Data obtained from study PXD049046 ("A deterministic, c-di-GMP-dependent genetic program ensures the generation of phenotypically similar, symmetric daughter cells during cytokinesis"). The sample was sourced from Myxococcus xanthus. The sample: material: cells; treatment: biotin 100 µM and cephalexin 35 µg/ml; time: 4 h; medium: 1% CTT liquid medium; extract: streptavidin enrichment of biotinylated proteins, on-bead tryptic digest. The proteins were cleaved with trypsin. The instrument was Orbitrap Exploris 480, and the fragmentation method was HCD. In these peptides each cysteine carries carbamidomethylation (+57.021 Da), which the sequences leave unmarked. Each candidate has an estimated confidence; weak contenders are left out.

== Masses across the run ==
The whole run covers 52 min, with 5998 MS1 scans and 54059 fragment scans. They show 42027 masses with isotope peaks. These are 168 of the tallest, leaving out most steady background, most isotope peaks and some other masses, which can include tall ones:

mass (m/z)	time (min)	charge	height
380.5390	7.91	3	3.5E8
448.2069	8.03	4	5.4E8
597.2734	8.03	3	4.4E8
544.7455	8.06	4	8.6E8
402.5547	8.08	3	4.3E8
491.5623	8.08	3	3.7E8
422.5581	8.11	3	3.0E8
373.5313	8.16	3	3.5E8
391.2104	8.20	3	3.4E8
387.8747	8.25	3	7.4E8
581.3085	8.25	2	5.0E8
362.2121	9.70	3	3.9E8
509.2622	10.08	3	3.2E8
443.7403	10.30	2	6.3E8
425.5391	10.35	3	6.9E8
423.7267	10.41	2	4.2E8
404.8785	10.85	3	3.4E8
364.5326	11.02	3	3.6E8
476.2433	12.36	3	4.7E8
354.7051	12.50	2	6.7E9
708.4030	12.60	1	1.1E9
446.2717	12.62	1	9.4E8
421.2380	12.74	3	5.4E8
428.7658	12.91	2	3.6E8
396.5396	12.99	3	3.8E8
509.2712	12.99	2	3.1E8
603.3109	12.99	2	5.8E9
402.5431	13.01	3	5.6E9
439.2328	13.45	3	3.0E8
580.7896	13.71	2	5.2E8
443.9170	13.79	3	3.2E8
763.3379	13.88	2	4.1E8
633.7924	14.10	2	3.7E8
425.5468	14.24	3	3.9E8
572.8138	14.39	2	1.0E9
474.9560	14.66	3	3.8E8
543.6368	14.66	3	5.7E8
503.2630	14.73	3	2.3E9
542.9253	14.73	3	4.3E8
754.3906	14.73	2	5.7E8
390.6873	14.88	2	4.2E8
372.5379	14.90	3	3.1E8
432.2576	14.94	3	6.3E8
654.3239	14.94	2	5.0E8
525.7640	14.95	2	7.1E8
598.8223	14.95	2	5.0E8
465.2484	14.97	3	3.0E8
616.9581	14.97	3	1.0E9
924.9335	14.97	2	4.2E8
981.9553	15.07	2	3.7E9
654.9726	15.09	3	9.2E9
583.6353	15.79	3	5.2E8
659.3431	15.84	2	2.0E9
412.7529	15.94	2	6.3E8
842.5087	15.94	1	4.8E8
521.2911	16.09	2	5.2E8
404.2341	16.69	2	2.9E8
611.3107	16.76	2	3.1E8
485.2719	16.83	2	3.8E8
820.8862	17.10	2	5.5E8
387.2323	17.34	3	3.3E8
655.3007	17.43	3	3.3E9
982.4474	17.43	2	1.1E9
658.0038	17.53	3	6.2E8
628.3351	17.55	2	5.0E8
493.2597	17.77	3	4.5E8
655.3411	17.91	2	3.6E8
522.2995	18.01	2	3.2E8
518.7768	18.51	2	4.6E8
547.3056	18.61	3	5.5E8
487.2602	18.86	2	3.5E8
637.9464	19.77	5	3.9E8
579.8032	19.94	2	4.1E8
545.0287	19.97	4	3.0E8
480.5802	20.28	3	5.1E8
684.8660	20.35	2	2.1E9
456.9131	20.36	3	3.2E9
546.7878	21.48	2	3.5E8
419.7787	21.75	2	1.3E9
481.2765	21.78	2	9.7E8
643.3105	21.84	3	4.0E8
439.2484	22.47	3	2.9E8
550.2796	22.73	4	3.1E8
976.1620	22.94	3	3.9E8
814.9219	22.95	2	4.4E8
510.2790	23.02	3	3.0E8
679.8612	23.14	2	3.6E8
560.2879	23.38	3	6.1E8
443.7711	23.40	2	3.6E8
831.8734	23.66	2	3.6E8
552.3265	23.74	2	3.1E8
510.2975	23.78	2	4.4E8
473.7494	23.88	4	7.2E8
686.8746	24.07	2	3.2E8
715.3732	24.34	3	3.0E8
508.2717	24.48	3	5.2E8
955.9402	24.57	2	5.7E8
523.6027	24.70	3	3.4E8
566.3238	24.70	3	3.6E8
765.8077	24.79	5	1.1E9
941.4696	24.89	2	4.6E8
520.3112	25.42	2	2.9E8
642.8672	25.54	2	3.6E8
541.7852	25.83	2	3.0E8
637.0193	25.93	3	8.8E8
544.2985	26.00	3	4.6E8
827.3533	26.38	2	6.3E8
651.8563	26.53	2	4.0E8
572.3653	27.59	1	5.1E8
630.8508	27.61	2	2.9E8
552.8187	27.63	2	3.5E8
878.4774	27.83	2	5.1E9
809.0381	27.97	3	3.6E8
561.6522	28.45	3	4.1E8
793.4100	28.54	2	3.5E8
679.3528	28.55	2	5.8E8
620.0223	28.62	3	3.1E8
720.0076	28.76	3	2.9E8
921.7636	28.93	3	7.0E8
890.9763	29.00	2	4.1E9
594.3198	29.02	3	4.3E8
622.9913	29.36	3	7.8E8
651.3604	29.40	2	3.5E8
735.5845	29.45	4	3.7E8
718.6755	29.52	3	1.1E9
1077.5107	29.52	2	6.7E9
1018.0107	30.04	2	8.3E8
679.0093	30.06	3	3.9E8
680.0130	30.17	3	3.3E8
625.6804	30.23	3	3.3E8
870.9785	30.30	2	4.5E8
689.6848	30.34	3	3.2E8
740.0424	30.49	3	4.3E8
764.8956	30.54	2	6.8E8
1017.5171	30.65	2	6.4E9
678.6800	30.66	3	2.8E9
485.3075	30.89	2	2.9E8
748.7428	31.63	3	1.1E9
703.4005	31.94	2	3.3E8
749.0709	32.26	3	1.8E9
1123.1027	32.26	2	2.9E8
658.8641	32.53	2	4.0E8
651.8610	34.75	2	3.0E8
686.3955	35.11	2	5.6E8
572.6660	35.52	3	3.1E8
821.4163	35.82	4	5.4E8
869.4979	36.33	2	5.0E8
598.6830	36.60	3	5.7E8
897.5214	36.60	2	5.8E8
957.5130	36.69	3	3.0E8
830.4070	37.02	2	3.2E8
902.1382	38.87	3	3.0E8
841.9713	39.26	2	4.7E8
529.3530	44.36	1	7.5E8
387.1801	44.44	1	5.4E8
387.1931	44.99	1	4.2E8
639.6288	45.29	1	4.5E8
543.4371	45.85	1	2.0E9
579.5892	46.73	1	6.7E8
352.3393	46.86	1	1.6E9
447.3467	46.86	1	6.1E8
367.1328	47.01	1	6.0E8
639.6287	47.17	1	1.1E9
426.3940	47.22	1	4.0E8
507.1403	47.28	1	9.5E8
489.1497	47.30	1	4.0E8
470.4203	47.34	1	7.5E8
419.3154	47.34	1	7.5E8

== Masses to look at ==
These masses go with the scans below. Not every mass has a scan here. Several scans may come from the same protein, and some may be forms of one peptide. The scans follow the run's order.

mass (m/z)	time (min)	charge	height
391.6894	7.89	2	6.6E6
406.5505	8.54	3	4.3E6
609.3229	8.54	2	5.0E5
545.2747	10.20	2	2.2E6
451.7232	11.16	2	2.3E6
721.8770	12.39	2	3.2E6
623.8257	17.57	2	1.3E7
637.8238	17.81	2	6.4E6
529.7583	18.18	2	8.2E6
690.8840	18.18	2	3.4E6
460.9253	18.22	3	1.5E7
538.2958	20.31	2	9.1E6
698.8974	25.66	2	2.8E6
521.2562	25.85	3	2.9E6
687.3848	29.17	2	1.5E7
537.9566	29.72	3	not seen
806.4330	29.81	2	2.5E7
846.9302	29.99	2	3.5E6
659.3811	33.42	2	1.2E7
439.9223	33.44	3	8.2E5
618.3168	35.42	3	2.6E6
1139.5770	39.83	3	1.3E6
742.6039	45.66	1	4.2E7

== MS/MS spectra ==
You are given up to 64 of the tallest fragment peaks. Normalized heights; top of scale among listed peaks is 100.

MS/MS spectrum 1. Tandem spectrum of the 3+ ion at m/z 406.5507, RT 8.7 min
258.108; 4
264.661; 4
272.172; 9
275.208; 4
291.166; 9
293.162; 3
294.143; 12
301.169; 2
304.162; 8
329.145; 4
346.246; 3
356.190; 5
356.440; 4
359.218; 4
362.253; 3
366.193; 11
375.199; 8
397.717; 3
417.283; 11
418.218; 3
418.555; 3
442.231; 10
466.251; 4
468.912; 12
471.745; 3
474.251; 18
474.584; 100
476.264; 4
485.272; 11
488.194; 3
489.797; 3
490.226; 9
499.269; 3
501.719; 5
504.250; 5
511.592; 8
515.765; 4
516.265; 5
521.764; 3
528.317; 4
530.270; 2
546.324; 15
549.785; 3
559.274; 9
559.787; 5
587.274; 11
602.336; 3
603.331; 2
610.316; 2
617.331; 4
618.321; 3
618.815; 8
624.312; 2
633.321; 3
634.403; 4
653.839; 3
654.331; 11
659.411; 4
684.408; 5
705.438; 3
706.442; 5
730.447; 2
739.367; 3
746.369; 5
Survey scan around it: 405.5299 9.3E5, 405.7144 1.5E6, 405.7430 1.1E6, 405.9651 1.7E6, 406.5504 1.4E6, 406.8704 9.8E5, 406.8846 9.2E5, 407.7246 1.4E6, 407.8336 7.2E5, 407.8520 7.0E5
Possible peptides:
* TEQEAIEAAKK - 0.90
Fragment annotation: y5 = 546.324; y4 = 417.283; y9-H2O^2+ = 485.272; y5-H2O = 528.317; y6 = 659.411; y2 = 275.208; y5-H2O^2+ = 264.661; b4 = 488.194; y3 = 346.246; y7 = 730.447

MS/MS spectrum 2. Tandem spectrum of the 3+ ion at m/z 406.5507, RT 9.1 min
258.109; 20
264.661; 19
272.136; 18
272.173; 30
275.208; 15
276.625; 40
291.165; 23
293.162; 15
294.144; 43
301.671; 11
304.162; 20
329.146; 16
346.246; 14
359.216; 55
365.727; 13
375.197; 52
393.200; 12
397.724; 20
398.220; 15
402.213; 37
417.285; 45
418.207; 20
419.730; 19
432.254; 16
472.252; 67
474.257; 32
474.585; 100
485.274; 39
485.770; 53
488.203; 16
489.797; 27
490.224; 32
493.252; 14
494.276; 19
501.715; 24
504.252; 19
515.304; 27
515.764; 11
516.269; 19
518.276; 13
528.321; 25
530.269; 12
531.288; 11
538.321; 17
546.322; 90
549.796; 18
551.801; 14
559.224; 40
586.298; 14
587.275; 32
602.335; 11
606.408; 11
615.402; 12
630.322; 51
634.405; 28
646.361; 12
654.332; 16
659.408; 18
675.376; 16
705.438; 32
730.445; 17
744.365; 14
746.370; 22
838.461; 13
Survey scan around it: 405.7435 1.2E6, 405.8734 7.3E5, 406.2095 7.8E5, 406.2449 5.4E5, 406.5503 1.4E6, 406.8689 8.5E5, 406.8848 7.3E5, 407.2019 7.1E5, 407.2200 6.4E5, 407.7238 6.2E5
Same precursor as scan 1 and at about the same time. The peaks in common include that scan's b4, y2, y3, y4, y5, y6 and y7.
Possible peptides:
* TEQEAIEAAKK - 0.99
Fragment annotation: y5 = 546.322; y9-NH3^2+ = 485.770; y4 = 417.285; y9-H2O^2+ = 485.274; y5-H2O = 528.321; y5-H2O^2+ = 264.661; y9^2+ = 494.276; y10-H2O^2+ = 549.796; y6 = 659.408; y7 = 730.445; b4 = 488.203; internal-QEA = 329.146; y2 = 275.208; y3 = 346.246; y7^2+ = 365.727

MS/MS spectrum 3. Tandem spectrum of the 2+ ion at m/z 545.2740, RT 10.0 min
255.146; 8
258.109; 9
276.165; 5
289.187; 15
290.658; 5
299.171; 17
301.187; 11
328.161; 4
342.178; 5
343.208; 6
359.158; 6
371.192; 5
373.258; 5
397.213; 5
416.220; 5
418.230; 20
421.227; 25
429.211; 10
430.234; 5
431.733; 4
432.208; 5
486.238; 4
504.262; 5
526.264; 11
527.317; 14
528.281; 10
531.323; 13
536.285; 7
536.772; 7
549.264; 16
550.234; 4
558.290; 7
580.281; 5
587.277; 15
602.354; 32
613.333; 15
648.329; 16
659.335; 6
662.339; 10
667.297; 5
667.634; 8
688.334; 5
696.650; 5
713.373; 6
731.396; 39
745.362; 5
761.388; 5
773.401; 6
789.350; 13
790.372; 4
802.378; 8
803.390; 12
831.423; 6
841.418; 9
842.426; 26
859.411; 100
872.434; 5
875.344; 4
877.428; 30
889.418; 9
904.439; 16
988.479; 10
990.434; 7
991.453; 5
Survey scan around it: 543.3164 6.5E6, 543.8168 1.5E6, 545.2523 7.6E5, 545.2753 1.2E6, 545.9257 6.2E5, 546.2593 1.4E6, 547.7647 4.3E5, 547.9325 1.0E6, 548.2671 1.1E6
Compared with scan 1, the neutral mass is about 128.10 Da lighter. Shifted by that mass: scan 1's y4 to 289.187 (y3 here), y5 to 418.230 (y4 here), y6 to 531.323 (y5 here), y7 to 602.354 (y6 here).
Possible peptides:
* TEQEAIEAAK - 0.99
Fragment annotation: y7 = 731.396; y6 = 602.354; y8-NH3 = 842.426; y8-H2O^2+ = 421.227; y4 = 418.230; y3 = 289.187; y5 = 531.323; y9 = 988.479; b3 = 359.158; y7-H2O = 713.373; y8^2+ = 430.234; y9-NH3^2+ = 486.238
Likely co-fragmented peptide: VMGGGTPDEAR [z=2] - y5 = 587.277; y6 = 688.334; y8 = 802.378; y10 = 990.434

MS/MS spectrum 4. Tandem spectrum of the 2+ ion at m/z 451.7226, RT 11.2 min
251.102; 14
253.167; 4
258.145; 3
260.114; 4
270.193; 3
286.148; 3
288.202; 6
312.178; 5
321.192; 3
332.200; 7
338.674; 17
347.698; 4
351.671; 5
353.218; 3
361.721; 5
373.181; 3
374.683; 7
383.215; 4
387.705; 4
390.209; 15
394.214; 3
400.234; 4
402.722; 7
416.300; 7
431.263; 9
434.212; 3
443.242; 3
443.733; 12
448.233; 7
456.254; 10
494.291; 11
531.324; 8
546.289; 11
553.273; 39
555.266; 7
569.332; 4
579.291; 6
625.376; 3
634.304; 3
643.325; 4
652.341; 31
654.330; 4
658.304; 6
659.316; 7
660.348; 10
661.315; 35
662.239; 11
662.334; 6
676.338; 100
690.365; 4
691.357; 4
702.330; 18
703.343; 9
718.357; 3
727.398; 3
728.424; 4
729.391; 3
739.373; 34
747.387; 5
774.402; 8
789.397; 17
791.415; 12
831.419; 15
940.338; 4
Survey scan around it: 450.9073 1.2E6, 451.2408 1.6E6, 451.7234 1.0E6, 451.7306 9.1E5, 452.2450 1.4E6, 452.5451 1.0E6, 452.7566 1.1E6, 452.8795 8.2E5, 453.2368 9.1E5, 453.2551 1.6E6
Possible peptides:
* YSVYSQR - 0.99
Fragment annotation: y4 = 553.273; y6 = 739.373; y5 = 652.341; y3 = 390.209; b2 = 251.102; y3-NH3 = 373.181; y2-NH3 = 286.148

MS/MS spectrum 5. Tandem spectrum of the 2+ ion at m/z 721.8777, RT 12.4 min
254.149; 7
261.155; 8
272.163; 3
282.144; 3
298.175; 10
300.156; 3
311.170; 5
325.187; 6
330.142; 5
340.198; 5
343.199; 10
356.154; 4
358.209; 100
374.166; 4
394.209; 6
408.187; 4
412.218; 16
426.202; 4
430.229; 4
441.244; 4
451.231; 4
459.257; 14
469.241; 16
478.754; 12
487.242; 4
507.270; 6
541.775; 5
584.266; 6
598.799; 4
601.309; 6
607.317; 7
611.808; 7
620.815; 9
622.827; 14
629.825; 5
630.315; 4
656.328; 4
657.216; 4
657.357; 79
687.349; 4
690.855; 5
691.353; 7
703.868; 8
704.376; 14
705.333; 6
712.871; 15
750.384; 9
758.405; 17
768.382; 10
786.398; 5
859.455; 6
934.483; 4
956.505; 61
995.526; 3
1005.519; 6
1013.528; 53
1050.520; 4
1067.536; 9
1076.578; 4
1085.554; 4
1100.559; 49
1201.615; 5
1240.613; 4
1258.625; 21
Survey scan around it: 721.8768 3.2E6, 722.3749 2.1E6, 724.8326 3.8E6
Possible peptides:
* ALGTSGPTTPTTPGGK - 0.99
Fragment annotation: y4 = 358.209; y7 = 657.357; y10 = 956.505; y11 = 1013.528; y12 = 1100.559; y14 = 1258.625; y8 = 758.405; b5-H2O = 412.218; b6-H2O = 469.241; prec-H2O^2+ = 712.871; y5 = 459.257; y10^2+ = 478.754; b9-H2O = 768.382; b4 = 343.199; y14-H2O^2+ = 620.815; b12-H2O = 1067.536; y3 = 261.155; internal-LGT-H2O = 254.149; y9 = 859.455; b4-H2O = 325.187; y11^2+ = 507.270; y13^2+ = 601.309; y4-H2O = 340.198; y12-H2O^2+ = 541.775; y14^2+ = 629.825; y13 = 1201.615; b9 = 786.398; y5-H2O = 441.244; b12 = 1085.554; b5 = 430.229; y14-H2O = 1240.613; internal-LGT = 272.163; internal-PTT-H2O = 282.144; y11-H2O = 995.526; internal-PTT = 300.156

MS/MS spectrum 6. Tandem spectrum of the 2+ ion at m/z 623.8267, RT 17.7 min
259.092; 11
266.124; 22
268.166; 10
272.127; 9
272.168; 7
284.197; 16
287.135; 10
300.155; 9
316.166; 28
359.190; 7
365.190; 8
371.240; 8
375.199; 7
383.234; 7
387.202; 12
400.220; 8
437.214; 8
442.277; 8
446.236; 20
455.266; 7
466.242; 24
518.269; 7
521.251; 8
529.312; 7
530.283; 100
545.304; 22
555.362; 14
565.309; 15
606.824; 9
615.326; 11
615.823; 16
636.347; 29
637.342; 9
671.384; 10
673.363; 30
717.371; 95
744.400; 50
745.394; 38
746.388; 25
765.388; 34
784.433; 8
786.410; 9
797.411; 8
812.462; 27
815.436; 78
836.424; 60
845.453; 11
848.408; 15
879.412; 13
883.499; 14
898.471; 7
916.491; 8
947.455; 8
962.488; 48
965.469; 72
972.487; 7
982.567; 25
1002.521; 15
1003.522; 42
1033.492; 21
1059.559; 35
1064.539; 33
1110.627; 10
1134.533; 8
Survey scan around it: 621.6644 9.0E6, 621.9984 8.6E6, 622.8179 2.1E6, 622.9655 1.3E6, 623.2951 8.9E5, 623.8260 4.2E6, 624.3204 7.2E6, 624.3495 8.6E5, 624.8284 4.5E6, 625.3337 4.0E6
Possible peptides:
* MISAVSEASVPR - 0.90
Fragment annotation: y7 = 745.394; y10 = 1002.521; y3 = 371.240; y5 = 529.312; y9-NH3 = 898.471; y2 = 272.168
Likely co-fragmented peptide: HQVVNDLPLGR [z=2] - b2 = 266.124; b3 = 365.190; y4 = 442.277; y5 = 555.362; y7 = 784.433; y8 = 883.499; y9 = 982.567; y10 = 1110.627

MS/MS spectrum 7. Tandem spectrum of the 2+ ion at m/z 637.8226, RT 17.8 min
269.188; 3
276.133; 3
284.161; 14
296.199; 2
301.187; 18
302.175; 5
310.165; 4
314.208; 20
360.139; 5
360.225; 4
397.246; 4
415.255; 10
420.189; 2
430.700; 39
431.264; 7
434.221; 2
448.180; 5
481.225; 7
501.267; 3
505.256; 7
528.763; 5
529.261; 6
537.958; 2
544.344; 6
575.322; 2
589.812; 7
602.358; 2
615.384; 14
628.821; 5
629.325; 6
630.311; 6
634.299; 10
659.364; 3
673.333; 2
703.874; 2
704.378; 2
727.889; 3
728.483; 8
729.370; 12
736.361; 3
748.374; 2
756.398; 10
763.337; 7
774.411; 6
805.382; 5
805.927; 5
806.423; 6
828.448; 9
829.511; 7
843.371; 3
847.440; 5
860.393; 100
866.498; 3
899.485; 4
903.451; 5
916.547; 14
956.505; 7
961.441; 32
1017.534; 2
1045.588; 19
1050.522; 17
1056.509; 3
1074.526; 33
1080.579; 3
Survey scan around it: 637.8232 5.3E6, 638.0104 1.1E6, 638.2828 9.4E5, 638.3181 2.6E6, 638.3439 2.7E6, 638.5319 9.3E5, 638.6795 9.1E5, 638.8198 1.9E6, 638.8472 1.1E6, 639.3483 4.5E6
Possible peptides:
* TVLTPEEAMQR - 0.99
Fragment annotation: y7 = 860.393; y7^2+ = 430.700; y9 = 1074.526; y8 = 961.441; b3 = 314.208; y5 = 634.299; b4 = 415.255; y8^2+ = 481.225; y4 = 505.256; y6 = 763.337; y9-H2O^2+ isotope = 529.261; prec-H2O^2+ isotope = 629.325; y9-H2O^2+ = 528.763; prec-H2O^2+ = 628.821; b4-H2O = 397.246; y7-NH3 = 843.371; y9-H2O = 1056.509; b3-H2O = 296.199; y3 = 434.221

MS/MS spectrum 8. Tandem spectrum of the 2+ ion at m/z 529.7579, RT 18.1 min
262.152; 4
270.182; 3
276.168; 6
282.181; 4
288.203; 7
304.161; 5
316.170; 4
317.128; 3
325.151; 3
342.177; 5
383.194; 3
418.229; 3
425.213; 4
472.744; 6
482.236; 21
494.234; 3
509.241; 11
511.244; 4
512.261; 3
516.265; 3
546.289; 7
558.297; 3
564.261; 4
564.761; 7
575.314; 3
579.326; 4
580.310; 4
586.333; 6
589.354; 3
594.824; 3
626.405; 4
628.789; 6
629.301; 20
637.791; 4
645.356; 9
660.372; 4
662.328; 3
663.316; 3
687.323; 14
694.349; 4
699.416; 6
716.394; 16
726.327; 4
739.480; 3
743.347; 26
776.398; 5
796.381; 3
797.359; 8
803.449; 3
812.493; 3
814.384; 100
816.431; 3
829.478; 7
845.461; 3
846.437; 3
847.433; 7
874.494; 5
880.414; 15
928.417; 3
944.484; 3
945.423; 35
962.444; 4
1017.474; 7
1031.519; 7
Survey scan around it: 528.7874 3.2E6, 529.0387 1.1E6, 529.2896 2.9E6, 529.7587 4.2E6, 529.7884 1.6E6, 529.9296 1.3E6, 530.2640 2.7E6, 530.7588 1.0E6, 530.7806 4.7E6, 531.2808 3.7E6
Possible peptides:
* IMANFGYSR - 0.99
Fragment annotation: y7 = 814.384; y8 = 945.423; y6 = 743.347; y4 = 482.236; y5 = 629.301; b7 = 797.359; b3 = 316.170; y2 = 262.152; y3 = 425.213; y6-NH3 = 726.327; internal-MAN = 317.128; y7-H2O = 796.381
Likely co-fragmented peptide: TLVEQHGEDSLGFR [z=3] - y5 = 579.326; y6 = 694.349; y8 = 880.414; y9 = 1017.474

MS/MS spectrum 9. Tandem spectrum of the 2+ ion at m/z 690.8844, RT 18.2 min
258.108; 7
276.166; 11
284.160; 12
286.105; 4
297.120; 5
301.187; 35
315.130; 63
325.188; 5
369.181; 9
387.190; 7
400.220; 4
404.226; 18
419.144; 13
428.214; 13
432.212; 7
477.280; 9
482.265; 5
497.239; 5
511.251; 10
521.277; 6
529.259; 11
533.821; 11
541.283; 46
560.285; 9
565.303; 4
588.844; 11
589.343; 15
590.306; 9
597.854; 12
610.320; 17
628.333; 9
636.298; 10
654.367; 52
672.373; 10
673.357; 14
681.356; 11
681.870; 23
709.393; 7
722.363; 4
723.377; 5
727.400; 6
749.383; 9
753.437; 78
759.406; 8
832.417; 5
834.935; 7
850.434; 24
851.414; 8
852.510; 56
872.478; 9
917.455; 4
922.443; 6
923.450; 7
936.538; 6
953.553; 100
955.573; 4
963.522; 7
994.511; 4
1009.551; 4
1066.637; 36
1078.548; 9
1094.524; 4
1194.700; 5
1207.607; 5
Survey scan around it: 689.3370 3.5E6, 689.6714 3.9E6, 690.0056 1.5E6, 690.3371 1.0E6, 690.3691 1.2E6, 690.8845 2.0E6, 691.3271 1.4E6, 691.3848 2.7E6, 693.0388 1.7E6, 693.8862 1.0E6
Possible peptides:
* GEQLTVVLHQTR - 0.99
Fragment annotation: y8 = 953.553; y6 = 753.437; b3 = 315.130; y7 = 852.510; y5 = 654.367; y4 = 541.283; y9 = 1066.637; prec-H2O^2+ = 681.870; y3 = 404.226; b6-H2O = 610.320; y10-NH3^2+ = 589.343; b4 = 428.214; y10^2+ = 597.854; y9^2+ = 533.821; y10-H2O^2+ = 588.844; y2 = 276.166; b5 = 529.259; b5-H2O = 511.251; y8^2+ = 477.280; b6 = 628.333; internal-EQ = 258.108; b7-H2O = 709.393; b7 = 727.400; y8-NH3 = 936.538; y10 = 1194.700; b3-H2O = 297.120; a4 = 400.220

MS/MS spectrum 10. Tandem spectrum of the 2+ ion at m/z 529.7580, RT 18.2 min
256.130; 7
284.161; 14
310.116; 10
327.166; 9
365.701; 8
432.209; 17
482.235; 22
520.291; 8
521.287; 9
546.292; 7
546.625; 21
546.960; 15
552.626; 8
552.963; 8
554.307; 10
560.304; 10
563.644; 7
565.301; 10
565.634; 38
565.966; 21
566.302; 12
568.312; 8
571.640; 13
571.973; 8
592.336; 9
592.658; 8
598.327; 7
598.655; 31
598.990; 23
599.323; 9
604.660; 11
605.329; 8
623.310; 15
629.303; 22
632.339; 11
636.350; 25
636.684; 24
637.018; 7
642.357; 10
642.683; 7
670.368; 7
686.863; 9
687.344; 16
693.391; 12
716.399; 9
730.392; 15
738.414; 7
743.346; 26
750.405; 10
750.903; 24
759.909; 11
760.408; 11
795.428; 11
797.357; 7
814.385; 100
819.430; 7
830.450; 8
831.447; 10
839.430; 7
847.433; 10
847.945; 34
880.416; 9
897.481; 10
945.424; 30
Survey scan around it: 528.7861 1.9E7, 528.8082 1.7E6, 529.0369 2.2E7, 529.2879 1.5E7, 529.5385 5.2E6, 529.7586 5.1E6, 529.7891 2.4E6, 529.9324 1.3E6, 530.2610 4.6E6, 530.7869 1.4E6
The same precursor as scan 8 and at about the same time. Shared peaks include that scan's b7, y4, y5, y6, y7 and y8.
Possible peptides:
* IMANFGYSR - 0.99
Fragment annotation: y7 = 814.385; y8 = 945.424; y6 = 743.346; y5 = 629.303; y4 = 482.235; b7 = 797.357

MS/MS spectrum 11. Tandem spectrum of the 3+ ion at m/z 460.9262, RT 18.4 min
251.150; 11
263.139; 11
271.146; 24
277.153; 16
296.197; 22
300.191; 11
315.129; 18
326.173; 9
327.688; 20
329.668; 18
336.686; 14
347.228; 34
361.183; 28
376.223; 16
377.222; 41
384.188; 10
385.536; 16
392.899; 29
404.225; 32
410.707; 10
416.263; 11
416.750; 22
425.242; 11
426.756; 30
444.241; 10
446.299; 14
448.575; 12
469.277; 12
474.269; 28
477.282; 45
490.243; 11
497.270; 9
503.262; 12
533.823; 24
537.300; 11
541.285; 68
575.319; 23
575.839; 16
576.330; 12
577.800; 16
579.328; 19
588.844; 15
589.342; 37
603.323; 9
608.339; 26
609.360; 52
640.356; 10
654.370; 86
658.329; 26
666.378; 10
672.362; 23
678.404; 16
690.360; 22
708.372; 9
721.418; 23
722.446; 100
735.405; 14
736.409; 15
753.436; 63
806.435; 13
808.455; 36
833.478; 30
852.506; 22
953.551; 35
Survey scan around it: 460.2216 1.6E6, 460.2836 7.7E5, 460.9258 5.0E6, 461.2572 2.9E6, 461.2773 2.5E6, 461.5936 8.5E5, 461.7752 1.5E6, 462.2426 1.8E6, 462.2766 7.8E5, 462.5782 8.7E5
The same neutral mass as scan 9, at another charge and at about the same time. Shared peaks include scan 9's y3, y4, y5, y6, y7, y8, y8^2+ and y9^2+.
Possible peptides:
* GEQLTVVLHQTR - 0.99
Fragment annotation: y5 = 654.370; y4 = 541.285; y6 = 753.436; y8^2+ = 477.282; y6^2+ = 377.222; y10-NH3^2+ = 589.342; y8 = 953.551; y3 = 404.225; y7^2+ = 426.756; y4^2+ = 271.146; y9^2+ = 533.823; y7 = 852.506; y5^2+ = 327.688; b3 = 315.129; y10-H2O^2+ = 588.844; y6-NH3 = 736.409; internal-TVV = 300.191

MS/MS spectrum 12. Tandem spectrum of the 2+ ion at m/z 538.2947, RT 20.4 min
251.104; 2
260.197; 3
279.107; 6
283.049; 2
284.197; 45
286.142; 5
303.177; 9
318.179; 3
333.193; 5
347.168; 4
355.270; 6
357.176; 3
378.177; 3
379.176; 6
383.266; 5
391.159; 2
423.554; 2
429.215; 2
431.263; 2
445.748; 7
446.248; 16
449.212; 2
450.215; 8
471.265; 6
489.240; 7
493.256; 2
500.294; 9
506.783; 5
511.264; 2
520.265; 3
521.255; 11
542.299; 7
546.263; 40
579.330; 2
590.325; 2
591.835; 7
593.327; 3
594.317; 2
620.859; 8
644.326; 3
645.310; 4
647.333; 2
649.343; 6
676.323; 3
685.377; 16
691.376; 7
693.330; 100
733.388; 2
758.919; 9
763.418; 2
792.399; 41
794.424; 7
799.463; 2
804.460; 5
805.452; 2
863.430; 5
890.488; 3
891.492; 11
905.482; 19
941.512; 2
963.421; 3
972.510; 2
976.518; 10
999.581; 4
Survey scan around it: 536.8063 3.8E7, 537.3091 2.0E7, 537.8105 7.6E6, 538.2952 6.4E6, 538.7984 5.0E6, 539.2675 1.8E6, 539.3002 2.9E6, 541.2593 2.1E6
Possible peptides:
* VALVFGGEQR - 0.90
Fragment annotation: y6 = 693.330; b3 = 284.197; y7 = 792.399; y5 = 546.263; y8 = 905.482; y9 = 976.518; y2 = 303.177; y4 = 489.240; a4 = 355.270; b4 = 383.266; y6^2+ = 347.168; internal-ALVF = 431.263; internal-FGGE = 391.159

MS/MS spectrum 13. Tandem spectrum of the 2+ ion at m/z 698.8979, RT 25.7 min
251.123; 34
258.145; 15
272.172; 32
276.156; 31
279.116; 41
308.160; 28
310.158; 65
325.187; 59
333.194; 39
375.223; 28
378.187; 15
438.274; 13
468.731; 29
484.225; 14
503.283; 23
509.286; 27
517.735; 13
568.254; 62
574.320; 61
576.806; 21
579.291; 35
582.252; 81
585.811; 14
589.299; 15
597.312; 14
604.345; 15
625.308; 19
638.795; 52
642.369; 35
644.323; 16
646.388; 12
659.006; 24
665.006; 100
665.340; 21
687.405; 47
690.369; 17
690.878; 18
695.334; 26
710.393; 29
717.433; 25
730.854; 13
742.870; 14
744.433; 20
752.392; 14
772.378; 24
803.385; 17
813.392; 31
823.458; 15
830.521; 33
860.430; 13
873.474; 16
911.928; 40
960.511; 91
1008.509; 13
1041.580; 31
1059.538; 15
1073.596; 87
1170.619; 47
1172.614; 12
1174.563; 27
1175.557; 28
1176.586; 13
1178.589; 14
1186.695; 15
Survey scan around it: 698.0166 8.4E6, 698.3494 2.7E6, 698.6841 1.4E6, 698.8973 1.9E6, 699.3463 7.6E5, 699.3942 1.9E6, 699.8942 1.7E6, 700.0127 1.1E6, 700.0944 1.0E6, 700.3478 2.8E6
Possible peptides:
* LLEK[+226.0776]IAQVEK - 0.90
Fragment annotation: y5 = 574.320; y8 = 1170.619; y6 = 687.405; y7 = 1041.580; y2 = 276.156; b4 = 710.393; y3 = 375.223; y4 = 503.283; y8-H2O^2+ = 576.806; y2-H2O = 258.145; y8^2+ = 585.811

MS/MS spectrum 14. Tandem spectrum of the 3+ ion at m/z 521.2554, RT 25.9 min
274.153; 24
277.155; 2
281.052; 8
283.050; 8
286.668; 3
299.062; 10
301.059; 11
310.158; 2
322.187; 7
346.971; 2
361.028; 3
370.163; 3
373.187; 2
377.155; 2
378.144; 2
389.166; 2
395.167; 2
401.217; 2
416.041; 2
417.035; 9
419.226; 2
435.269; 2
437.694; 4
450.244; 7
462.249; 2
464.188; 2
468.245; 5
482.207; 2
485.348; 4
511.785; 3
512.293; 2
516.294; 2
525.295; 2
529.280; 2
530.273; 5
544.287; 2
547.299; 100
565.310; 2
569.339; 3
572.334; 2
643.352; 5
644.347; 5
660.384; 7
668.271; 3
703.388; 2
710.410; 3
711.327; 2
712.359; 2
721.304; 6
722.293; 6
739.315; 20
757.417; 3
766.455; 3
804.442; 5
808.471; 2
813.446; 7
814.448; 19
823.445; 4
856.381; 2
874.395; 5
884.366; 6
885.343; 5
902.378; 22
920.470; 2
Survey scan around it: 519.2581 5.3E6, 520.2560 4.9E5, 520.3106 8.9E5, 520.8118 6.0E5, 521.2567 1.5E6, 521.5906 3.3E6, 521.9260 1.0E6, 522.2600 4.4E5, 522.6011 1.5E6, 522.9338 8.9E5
Possible peptides:
* QEHSWAYIPQFR - 0.99
Fragment annotation: y4 = 547.299; y4^2+ = 274.153; b7 = 902.378; b6 = 739.315; y3 = 450.244; y5 = 660.384; y2 = 322.187; b6-NH3 = 722.293; b6-H2O = 721.304; b7-H2O = 884.366; b7-NH3 = 885.343; y4-NH3 = 530.273; y5-NH3 = 643.352; y6 = 823.445; b6^2+ = 370.163; b5 = 668.271; internal-PQF = 373.187; internal-YI = 277.155; b3 = 395.167; b4-H2O = 464.188; b3-NH3 = 378.144; b3-H2O = 377.155

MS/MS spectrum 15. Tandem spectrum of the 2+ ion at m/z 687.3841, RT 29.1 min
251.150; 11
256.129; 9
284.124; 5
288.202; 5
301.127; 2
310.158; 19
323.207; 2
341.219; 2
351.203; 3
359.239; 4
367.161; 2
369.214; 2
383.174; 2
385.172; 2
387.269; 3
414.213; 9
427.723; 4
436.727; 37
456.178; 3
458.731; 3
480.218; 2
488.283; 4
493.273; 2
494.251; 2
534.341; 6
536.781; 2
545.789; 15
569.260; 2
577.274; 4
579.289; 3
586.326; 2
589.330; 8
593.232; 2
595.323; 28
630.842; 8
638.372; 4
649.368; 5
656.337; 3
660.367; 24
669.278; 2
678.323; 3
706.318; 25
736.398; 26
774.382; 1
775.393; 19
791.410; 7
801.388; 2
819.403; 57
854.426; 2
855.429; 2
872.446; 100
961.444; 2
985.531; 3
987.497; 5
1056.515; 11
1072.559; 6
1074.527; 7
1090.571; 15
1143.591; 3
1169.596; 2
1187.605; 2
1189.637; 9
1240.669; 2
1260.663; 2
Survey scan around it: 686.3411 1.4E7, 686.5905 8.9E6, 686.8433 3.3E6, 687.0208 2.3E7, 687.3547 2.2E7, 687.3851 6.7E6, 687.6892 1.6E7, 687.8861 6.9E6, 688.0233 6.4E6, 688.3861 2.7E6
Possible peptides:
* LAVK[+226.0776]SDFVLR - 0.90
Fragment annotation: y8^2+ = 595.323; y6 = 736.398; y7 = 1090.571; y7^2+ = 545.789; y8 = 1189.637; y9^2+ = 630.842; y7-H2O = 1072.559; y4 = 534.341; y2 = 288.202; y5 = 649.368; b7 = 987.497; b4 = 638.372; y3 = 387.269; y7-H2O^2+ = 536.781; b7^2+ = 494.251

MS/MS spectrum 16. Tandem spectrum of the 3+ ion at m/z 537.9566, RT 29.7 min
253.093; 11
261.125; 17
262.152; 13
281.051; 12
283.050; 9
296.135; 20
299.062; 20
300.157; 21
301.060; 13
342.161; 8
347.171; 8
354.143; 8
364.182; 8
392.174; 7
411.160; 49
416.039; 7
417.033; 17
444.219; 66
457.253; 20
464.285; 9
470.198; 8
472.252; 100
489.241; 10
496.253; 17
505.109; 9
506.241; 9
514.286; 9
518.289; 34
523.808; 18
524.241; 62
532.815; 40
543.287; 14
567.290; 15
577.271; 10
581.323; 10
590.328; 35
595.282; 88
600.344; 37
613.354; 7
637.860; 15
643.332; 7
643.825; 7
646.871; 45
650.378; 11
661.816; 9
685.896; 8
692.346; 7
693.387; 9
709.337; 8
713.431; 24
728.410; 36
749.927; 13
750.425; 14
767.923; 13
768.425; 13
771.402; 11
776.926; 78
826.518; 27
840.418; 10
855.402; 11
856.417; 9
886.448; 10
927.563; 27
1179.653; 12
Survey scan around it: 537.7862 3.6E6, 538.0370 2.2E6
Possible peptides:
* LASELVIDDIVPGDR - 0.90
Fragment annotation: y4 = 444.219; y5 = 543.287; y7 = 771.402; b5 = 514.286; y3 = 347.171; b6 = 613.354
Likely co-fragmented peptide: SHADLAPYIDHTLLKPEAR [z=4] - b3 = 296.135; b4 = 411.160; y4 = 472.252; b6 = 595.282; y5 = 600.344; y6 = 713.431; y7 = 826.518; b8 = 855.402; y8 = 927.563; y10 = 1179.653

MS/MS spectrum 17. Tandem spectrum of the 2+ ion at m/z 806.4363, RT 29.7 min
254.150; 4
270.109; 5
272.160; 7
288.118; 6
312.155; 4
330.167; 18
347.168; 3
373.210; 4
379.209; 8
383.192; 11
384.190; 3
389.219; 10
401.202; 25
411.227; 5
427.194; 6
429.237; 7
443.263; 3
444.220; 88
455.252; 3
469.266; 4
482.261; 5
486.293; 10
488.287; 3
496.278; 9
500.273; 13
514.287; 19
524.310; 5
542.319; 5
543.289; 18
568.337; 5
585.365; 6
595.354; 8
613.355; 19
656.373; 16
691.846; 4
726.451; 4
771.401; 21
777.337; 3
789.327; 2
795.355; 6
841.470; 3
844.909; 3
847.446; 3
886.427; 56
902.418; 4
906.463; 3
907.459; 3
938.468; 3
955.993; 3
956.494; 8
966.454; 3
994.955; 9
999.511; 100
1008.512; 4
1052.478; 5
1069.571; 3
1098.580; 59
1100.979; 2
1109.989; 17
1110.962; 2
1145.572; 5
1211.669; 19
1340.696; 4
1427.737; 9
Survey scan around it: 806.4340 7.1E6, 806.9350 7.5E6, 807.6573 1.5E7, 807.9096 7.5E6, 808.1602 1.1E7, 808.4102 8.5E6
Same neutral mass as scan 16, at another charge and at about the same time. The peaks in common include scan 16's b5, b6, y3, y4, y5 and y7.
Possible peptides:
* LASELVIDDIVPGDR - 0.99
Fragment annotation: y9 = 999.511; y4 = 444.220; y10 = 1098.580; y8 = 886.427; b4 = 401.202; y7 = 771.401; b5 = 514.287; y11 = 1211.669; b6 = 613.355; internal-SEL = 330.167; y5 = 543.289; y6 = 656.373; b4-H2O = 383.192; a5 = 486.293; y13 = 1427.737; b5-H2O = 496.278; b9 = 956.494; internal-SELV = 429.237; b3 = 272.160; internal-ASE = 288.118; a6 = 585.365; y4-NH3 = 427.194; internal-PGD = 270.109; a4 = 373.210; internal-SEL-H2O = 312.155; b3-H2O = 254.150; y12 = 1340.696; b10 = 1069.571; y3 = 347.168; b8 = 841.470

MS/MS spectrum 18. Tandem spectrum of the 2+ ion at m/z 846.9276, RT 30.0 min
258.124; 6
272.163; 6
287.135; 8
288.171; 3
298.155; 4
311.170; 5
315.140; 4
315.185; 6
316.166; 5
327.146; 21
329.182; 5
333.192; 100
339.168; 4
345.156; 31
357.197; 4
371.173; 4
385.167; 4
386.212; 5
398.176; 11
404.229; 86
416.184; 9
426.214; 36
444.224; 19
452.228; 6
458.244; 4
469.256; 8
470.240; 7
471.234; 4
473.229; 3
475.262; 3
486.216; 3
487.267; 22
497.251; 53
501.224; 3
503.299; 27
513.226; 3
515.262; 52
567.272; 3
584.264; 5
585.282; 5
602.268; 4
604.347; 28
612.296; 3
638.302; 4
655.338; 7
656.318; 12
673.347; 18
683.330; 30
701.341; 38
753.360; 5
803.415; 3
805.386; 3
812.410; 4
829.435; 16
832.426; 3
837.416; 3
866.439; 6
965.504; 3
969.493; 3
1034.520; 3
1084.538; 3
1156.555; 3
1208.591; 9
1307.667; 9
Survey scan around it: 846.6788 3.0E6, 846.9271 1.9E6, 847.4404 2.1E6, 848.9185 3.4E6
Possible peptides:
* TNAVVDQVLYDAATGR - 0.99
Fragment annotation: y3 = 333.192; y4 = 404.229; y11 = 1208.591; y12 = 1307.667; b3 = 287.135; y8 = 866.439; y7 = 753.360; y3-NH3 = 316.166; y4-H2O = 386.212; y5-NH3 = 458.244; y5 = 475.262; y9 = 965.504

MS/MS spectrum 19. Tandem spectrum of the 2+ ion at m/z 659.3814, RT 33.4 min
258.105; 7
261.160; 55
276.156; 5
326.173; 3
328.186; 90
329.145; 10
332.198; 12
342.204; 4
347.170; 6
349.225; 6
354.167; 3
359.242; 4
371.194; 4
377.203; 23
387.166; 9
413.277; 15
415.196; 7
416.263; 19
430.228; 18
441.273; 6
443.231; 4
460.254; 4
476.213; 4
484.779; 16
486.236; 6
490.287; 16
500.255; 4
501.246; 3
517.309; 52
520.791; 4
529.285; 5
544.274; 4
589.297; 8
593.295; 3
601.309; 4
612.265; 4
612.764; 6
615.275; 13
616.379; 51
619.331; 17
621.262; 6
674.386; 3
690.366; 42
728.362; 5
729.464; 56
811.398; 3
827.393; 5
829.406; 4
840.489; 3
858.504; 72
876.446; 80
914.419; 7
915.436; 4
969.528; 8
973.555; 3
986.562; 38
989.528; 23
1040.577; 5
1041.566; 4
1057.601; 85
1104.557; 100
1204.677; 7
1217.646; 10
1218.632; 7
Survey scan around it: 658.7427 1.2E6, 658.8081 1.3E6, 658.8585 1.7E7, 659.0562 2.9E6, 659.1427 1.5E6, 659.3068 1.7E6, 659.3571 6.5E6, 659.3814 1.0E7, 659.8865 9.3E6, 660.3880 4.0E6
Possible peptides:
* LFAQELVTGLAR - 0.99
Fragment annotation: y10 = 1057.601; y8 = 858.504; y7 = 729.464; b2 = 261.160; y5 = 517.309; y6 = 616.379; y9 = 986.562; y4 = 416.263; y9-H2O^2+ = 484.779; b3 = 332.198; internal-AQE = 329.145; y9-NH3 = 969.528; b5 = 589.297; y11 = 1204.677; internal-FAQ = 347.170; y10-NH3 = 1040.577; internal-QEL = 371.194; internal-ELV = 342.204; internal-FAQE = 476.213; b4 = 460.254; y10-NH3^2+ = 520.791; y3 = 359.242; b4-NH3 = 443.231; y8-H2O = 840.489
Likely co-fragmented peptide: VIDIWAEITEK [z=2] - y2 = 276.156; b3 = 328.186; y3 = 377.203; b4 = 441.273; y4 = 490.287; y5 = 619.331; y6 = 690.366; y7 = 876.446; y8 = 989.528; b9 = 1041.566; y9 = 1104.557; y10 = 1217.646

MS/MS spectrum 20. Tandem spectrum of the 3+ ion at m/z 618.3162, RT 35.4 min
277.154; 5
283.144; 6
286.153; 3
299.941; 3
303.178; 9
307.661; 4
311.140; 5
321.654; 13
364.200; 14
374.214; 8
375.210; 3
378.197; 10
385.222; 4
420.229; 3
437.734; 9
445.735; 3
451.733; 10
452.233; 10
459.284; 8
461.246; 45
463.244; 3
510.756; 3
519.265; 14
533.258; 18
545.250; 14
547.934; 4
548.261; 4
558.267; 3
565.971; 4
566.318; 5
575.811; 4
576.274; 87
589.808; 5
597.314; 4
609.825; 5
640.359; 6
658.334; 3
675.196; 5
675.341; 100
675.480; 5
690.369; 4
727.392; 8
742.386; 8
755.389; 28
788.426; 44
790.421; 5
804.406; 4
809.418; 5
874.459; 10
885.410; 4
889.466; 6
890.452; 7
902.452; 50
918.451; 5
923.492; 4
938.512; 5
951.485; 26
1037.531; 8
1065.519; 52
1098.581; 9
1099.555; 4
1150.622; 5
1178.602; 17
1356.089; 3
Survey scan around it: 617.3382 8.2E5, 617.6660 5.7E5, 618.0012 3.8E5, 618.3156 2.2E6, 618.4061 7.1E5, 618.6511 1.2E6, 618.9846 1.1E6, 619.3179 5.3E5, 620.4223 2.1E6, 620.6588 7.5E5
Possible peptides:
* DLRCPLFYLVDSAGAR - 0.99
Fragment annotation: y7 = 675.341; y6 = 576.274; b8 = 1065.519; b7 = 902.452; y5 = 461.246; y8 = 788.426; b6 = 755.389; y9 = 951.485; b8^2+ = 533.258; b9 = 1178.602; b4 = 545.250; b5^2+ = 321.654; b6^2+ = 378.197; b7^2+ isotope = 452.233; b7^2+ = 451.733; a7 = 874.459; y3 = 303.178; a6 = 727.392; a8 = 1037.531; y4 = 374.214; internal-FY-CO = 283.144; internal-YL = 277.154; internal-FY = 311.140; b9^2+ = 589.808; b3 = 385.222; y11-H2O^2+ = 597.314; b14^2+ = 804.406; y6-H2O = 558.267; y3-NH3 = 286.153

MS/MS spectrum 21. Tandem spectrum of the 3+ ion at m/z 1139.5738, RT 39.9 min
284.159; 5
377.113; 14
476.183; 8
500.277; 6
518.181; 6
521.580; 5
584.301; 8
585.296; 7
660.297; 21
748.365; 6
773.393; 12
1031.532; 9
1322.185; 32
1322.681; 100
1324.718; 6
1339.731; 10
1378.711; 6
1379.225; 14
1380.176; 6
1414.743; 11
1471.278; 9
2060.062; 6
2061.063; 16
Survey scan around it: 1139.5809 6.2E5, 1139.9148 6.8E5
Possible peptides:
* CTDVLAIPTSAVQPSMN[+0.9840]LAQSSAVLLYLCHR - 0.55
* CTDVLAIPTSAVQPSMNLAQ[+0.9840]SSAVLLYLCHR - 0.05
* CTDVLAIPTSAVQ[+0.9840]PSMNLAQSSAVLLYLCHR - 0.05
* anything else - 0.35
The peaks do not settle the modification site.
Fragment annotation (best match): y24^2+ = 1322.681; b6 = 660.297; y18 = 2061.063; b3 = 377.113; y25^2+ = 1379.225; b7 = 773.393; y26^2+ = 1414.743; y27^2+ = 1471.278; b4 = 476.183; y4 = 585.296; y5 = 748.365

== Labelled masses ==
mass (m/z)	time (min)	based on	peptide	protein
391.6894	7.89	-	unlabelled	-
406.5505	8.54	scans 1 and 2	TEQEAIEAAKK	Carboxyl transferase domain protein (Q1D5Y2)
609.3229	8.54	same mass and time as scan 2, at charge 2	TEQEAIEAAKK	Carboxyl transferase domain protein (Q1D5Y2)
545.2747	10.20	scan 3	TEQEAIEAAK	Carboxyl transferase domain protein (Q1D5Y2)
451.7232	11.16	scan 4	YSVYSQR	Carboxyl transferase domain protein (Q1D5Y2)
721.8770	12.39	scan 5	ALGTSGPTTPTTPGGK	N-acetylmuramoyl-L-alanine amidase (A0AAE6KQT6)
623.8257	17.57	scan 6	MISAVSEASVPR	Carboxyl transferase domain protein (Q1D5Y2)
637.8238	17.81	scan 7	TVLTPEEAMQR	RNA methyltransferase (A0A4Y6C6L2)
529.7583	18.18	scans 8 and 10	IMANFGYSR	RNA methyltransferase (A0A4Y6C6L2)
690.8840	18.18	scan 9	GEQLTVVLHQTR	RNA methyltransferase (A0A4Y6C6L2)
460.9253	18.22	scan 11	GEQLTVVLHQTR	RNA methyltransferase (A0A4Y6C6L2)
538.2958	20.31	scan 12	VALVFGGEQR	RNA methyltransferase (A0A4Y6C6L2)
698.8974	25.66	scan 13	LLEK[+226.0776]IAQVEK	Carboxyl transferase domain protein (Q1D5Y2)
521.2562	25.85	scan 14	QEHSWAYIPQFR	Oxidoreductase (A0AAE6FUU0)
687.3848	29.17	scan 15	LAVK[+226.0776]SDFVLR	RNA methyltransferase (A0A4Y6C6L2)
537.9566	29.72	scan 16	LASELVIDDIVPGDR	Carboxyl transferase domain protein (Q1D5Y2)
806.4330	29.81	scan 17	LASELVIDDIVPGDR	Carboxyl transferase domain protein (Q1D5Y2)
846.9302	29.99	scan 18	TNAVVDQVLYDAATGR	Oxidoreductase (A0AAE6FUU0)
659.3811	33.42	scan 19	LFAQELVTGLAR	Carboxyl transferase domain protein (Q1D5Y2)
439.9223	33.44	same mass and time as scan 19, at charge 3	LFAQELVTGLAR	Carboxyl transferase domain protein (Q1D5Y2)
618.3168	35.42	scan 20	DLRCPLFYLVDSAGAR	Carboxyl transferase domain protein (Q1D5Y2)
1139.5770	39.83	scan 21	CTDVLAIPTSAVQPSMN[+0.9840]LAQSSAVLLYLCHR (uncertain)	RNA methyltransferase (A0A4Y6C6L2), if the peptide is right
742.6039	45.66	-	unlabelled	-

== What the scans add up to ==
- Scans 1, 2, 3, 4, 6, 13, 16, 17, 19 and 20: 8 peptides of Carboxyl transferase domain protein (MXAN_3759, Q1D5Y2). These scans cover residues 11-20, 113-128, 229-239, 300-311, 380-391, 470-484 and 493-499 of its 513 residues.
- Scans 7, 8, 9, 10, 11, 12 and 15: 5 peptides of RNA methyltransferase (HNV28_03330, A0A4Y6C6L2). These scans cover residues 4-15, 26-34, 51-60, 91-101 and 111-120 of its 243 residues. Scan 21 may belong here too.
- Scans 14 and 18: 2 peptides of Oxidoreductase (BHS09_00615, A0AAE6FUU0). These scans cover residues 231-246 and 326-337 of its 507 residues.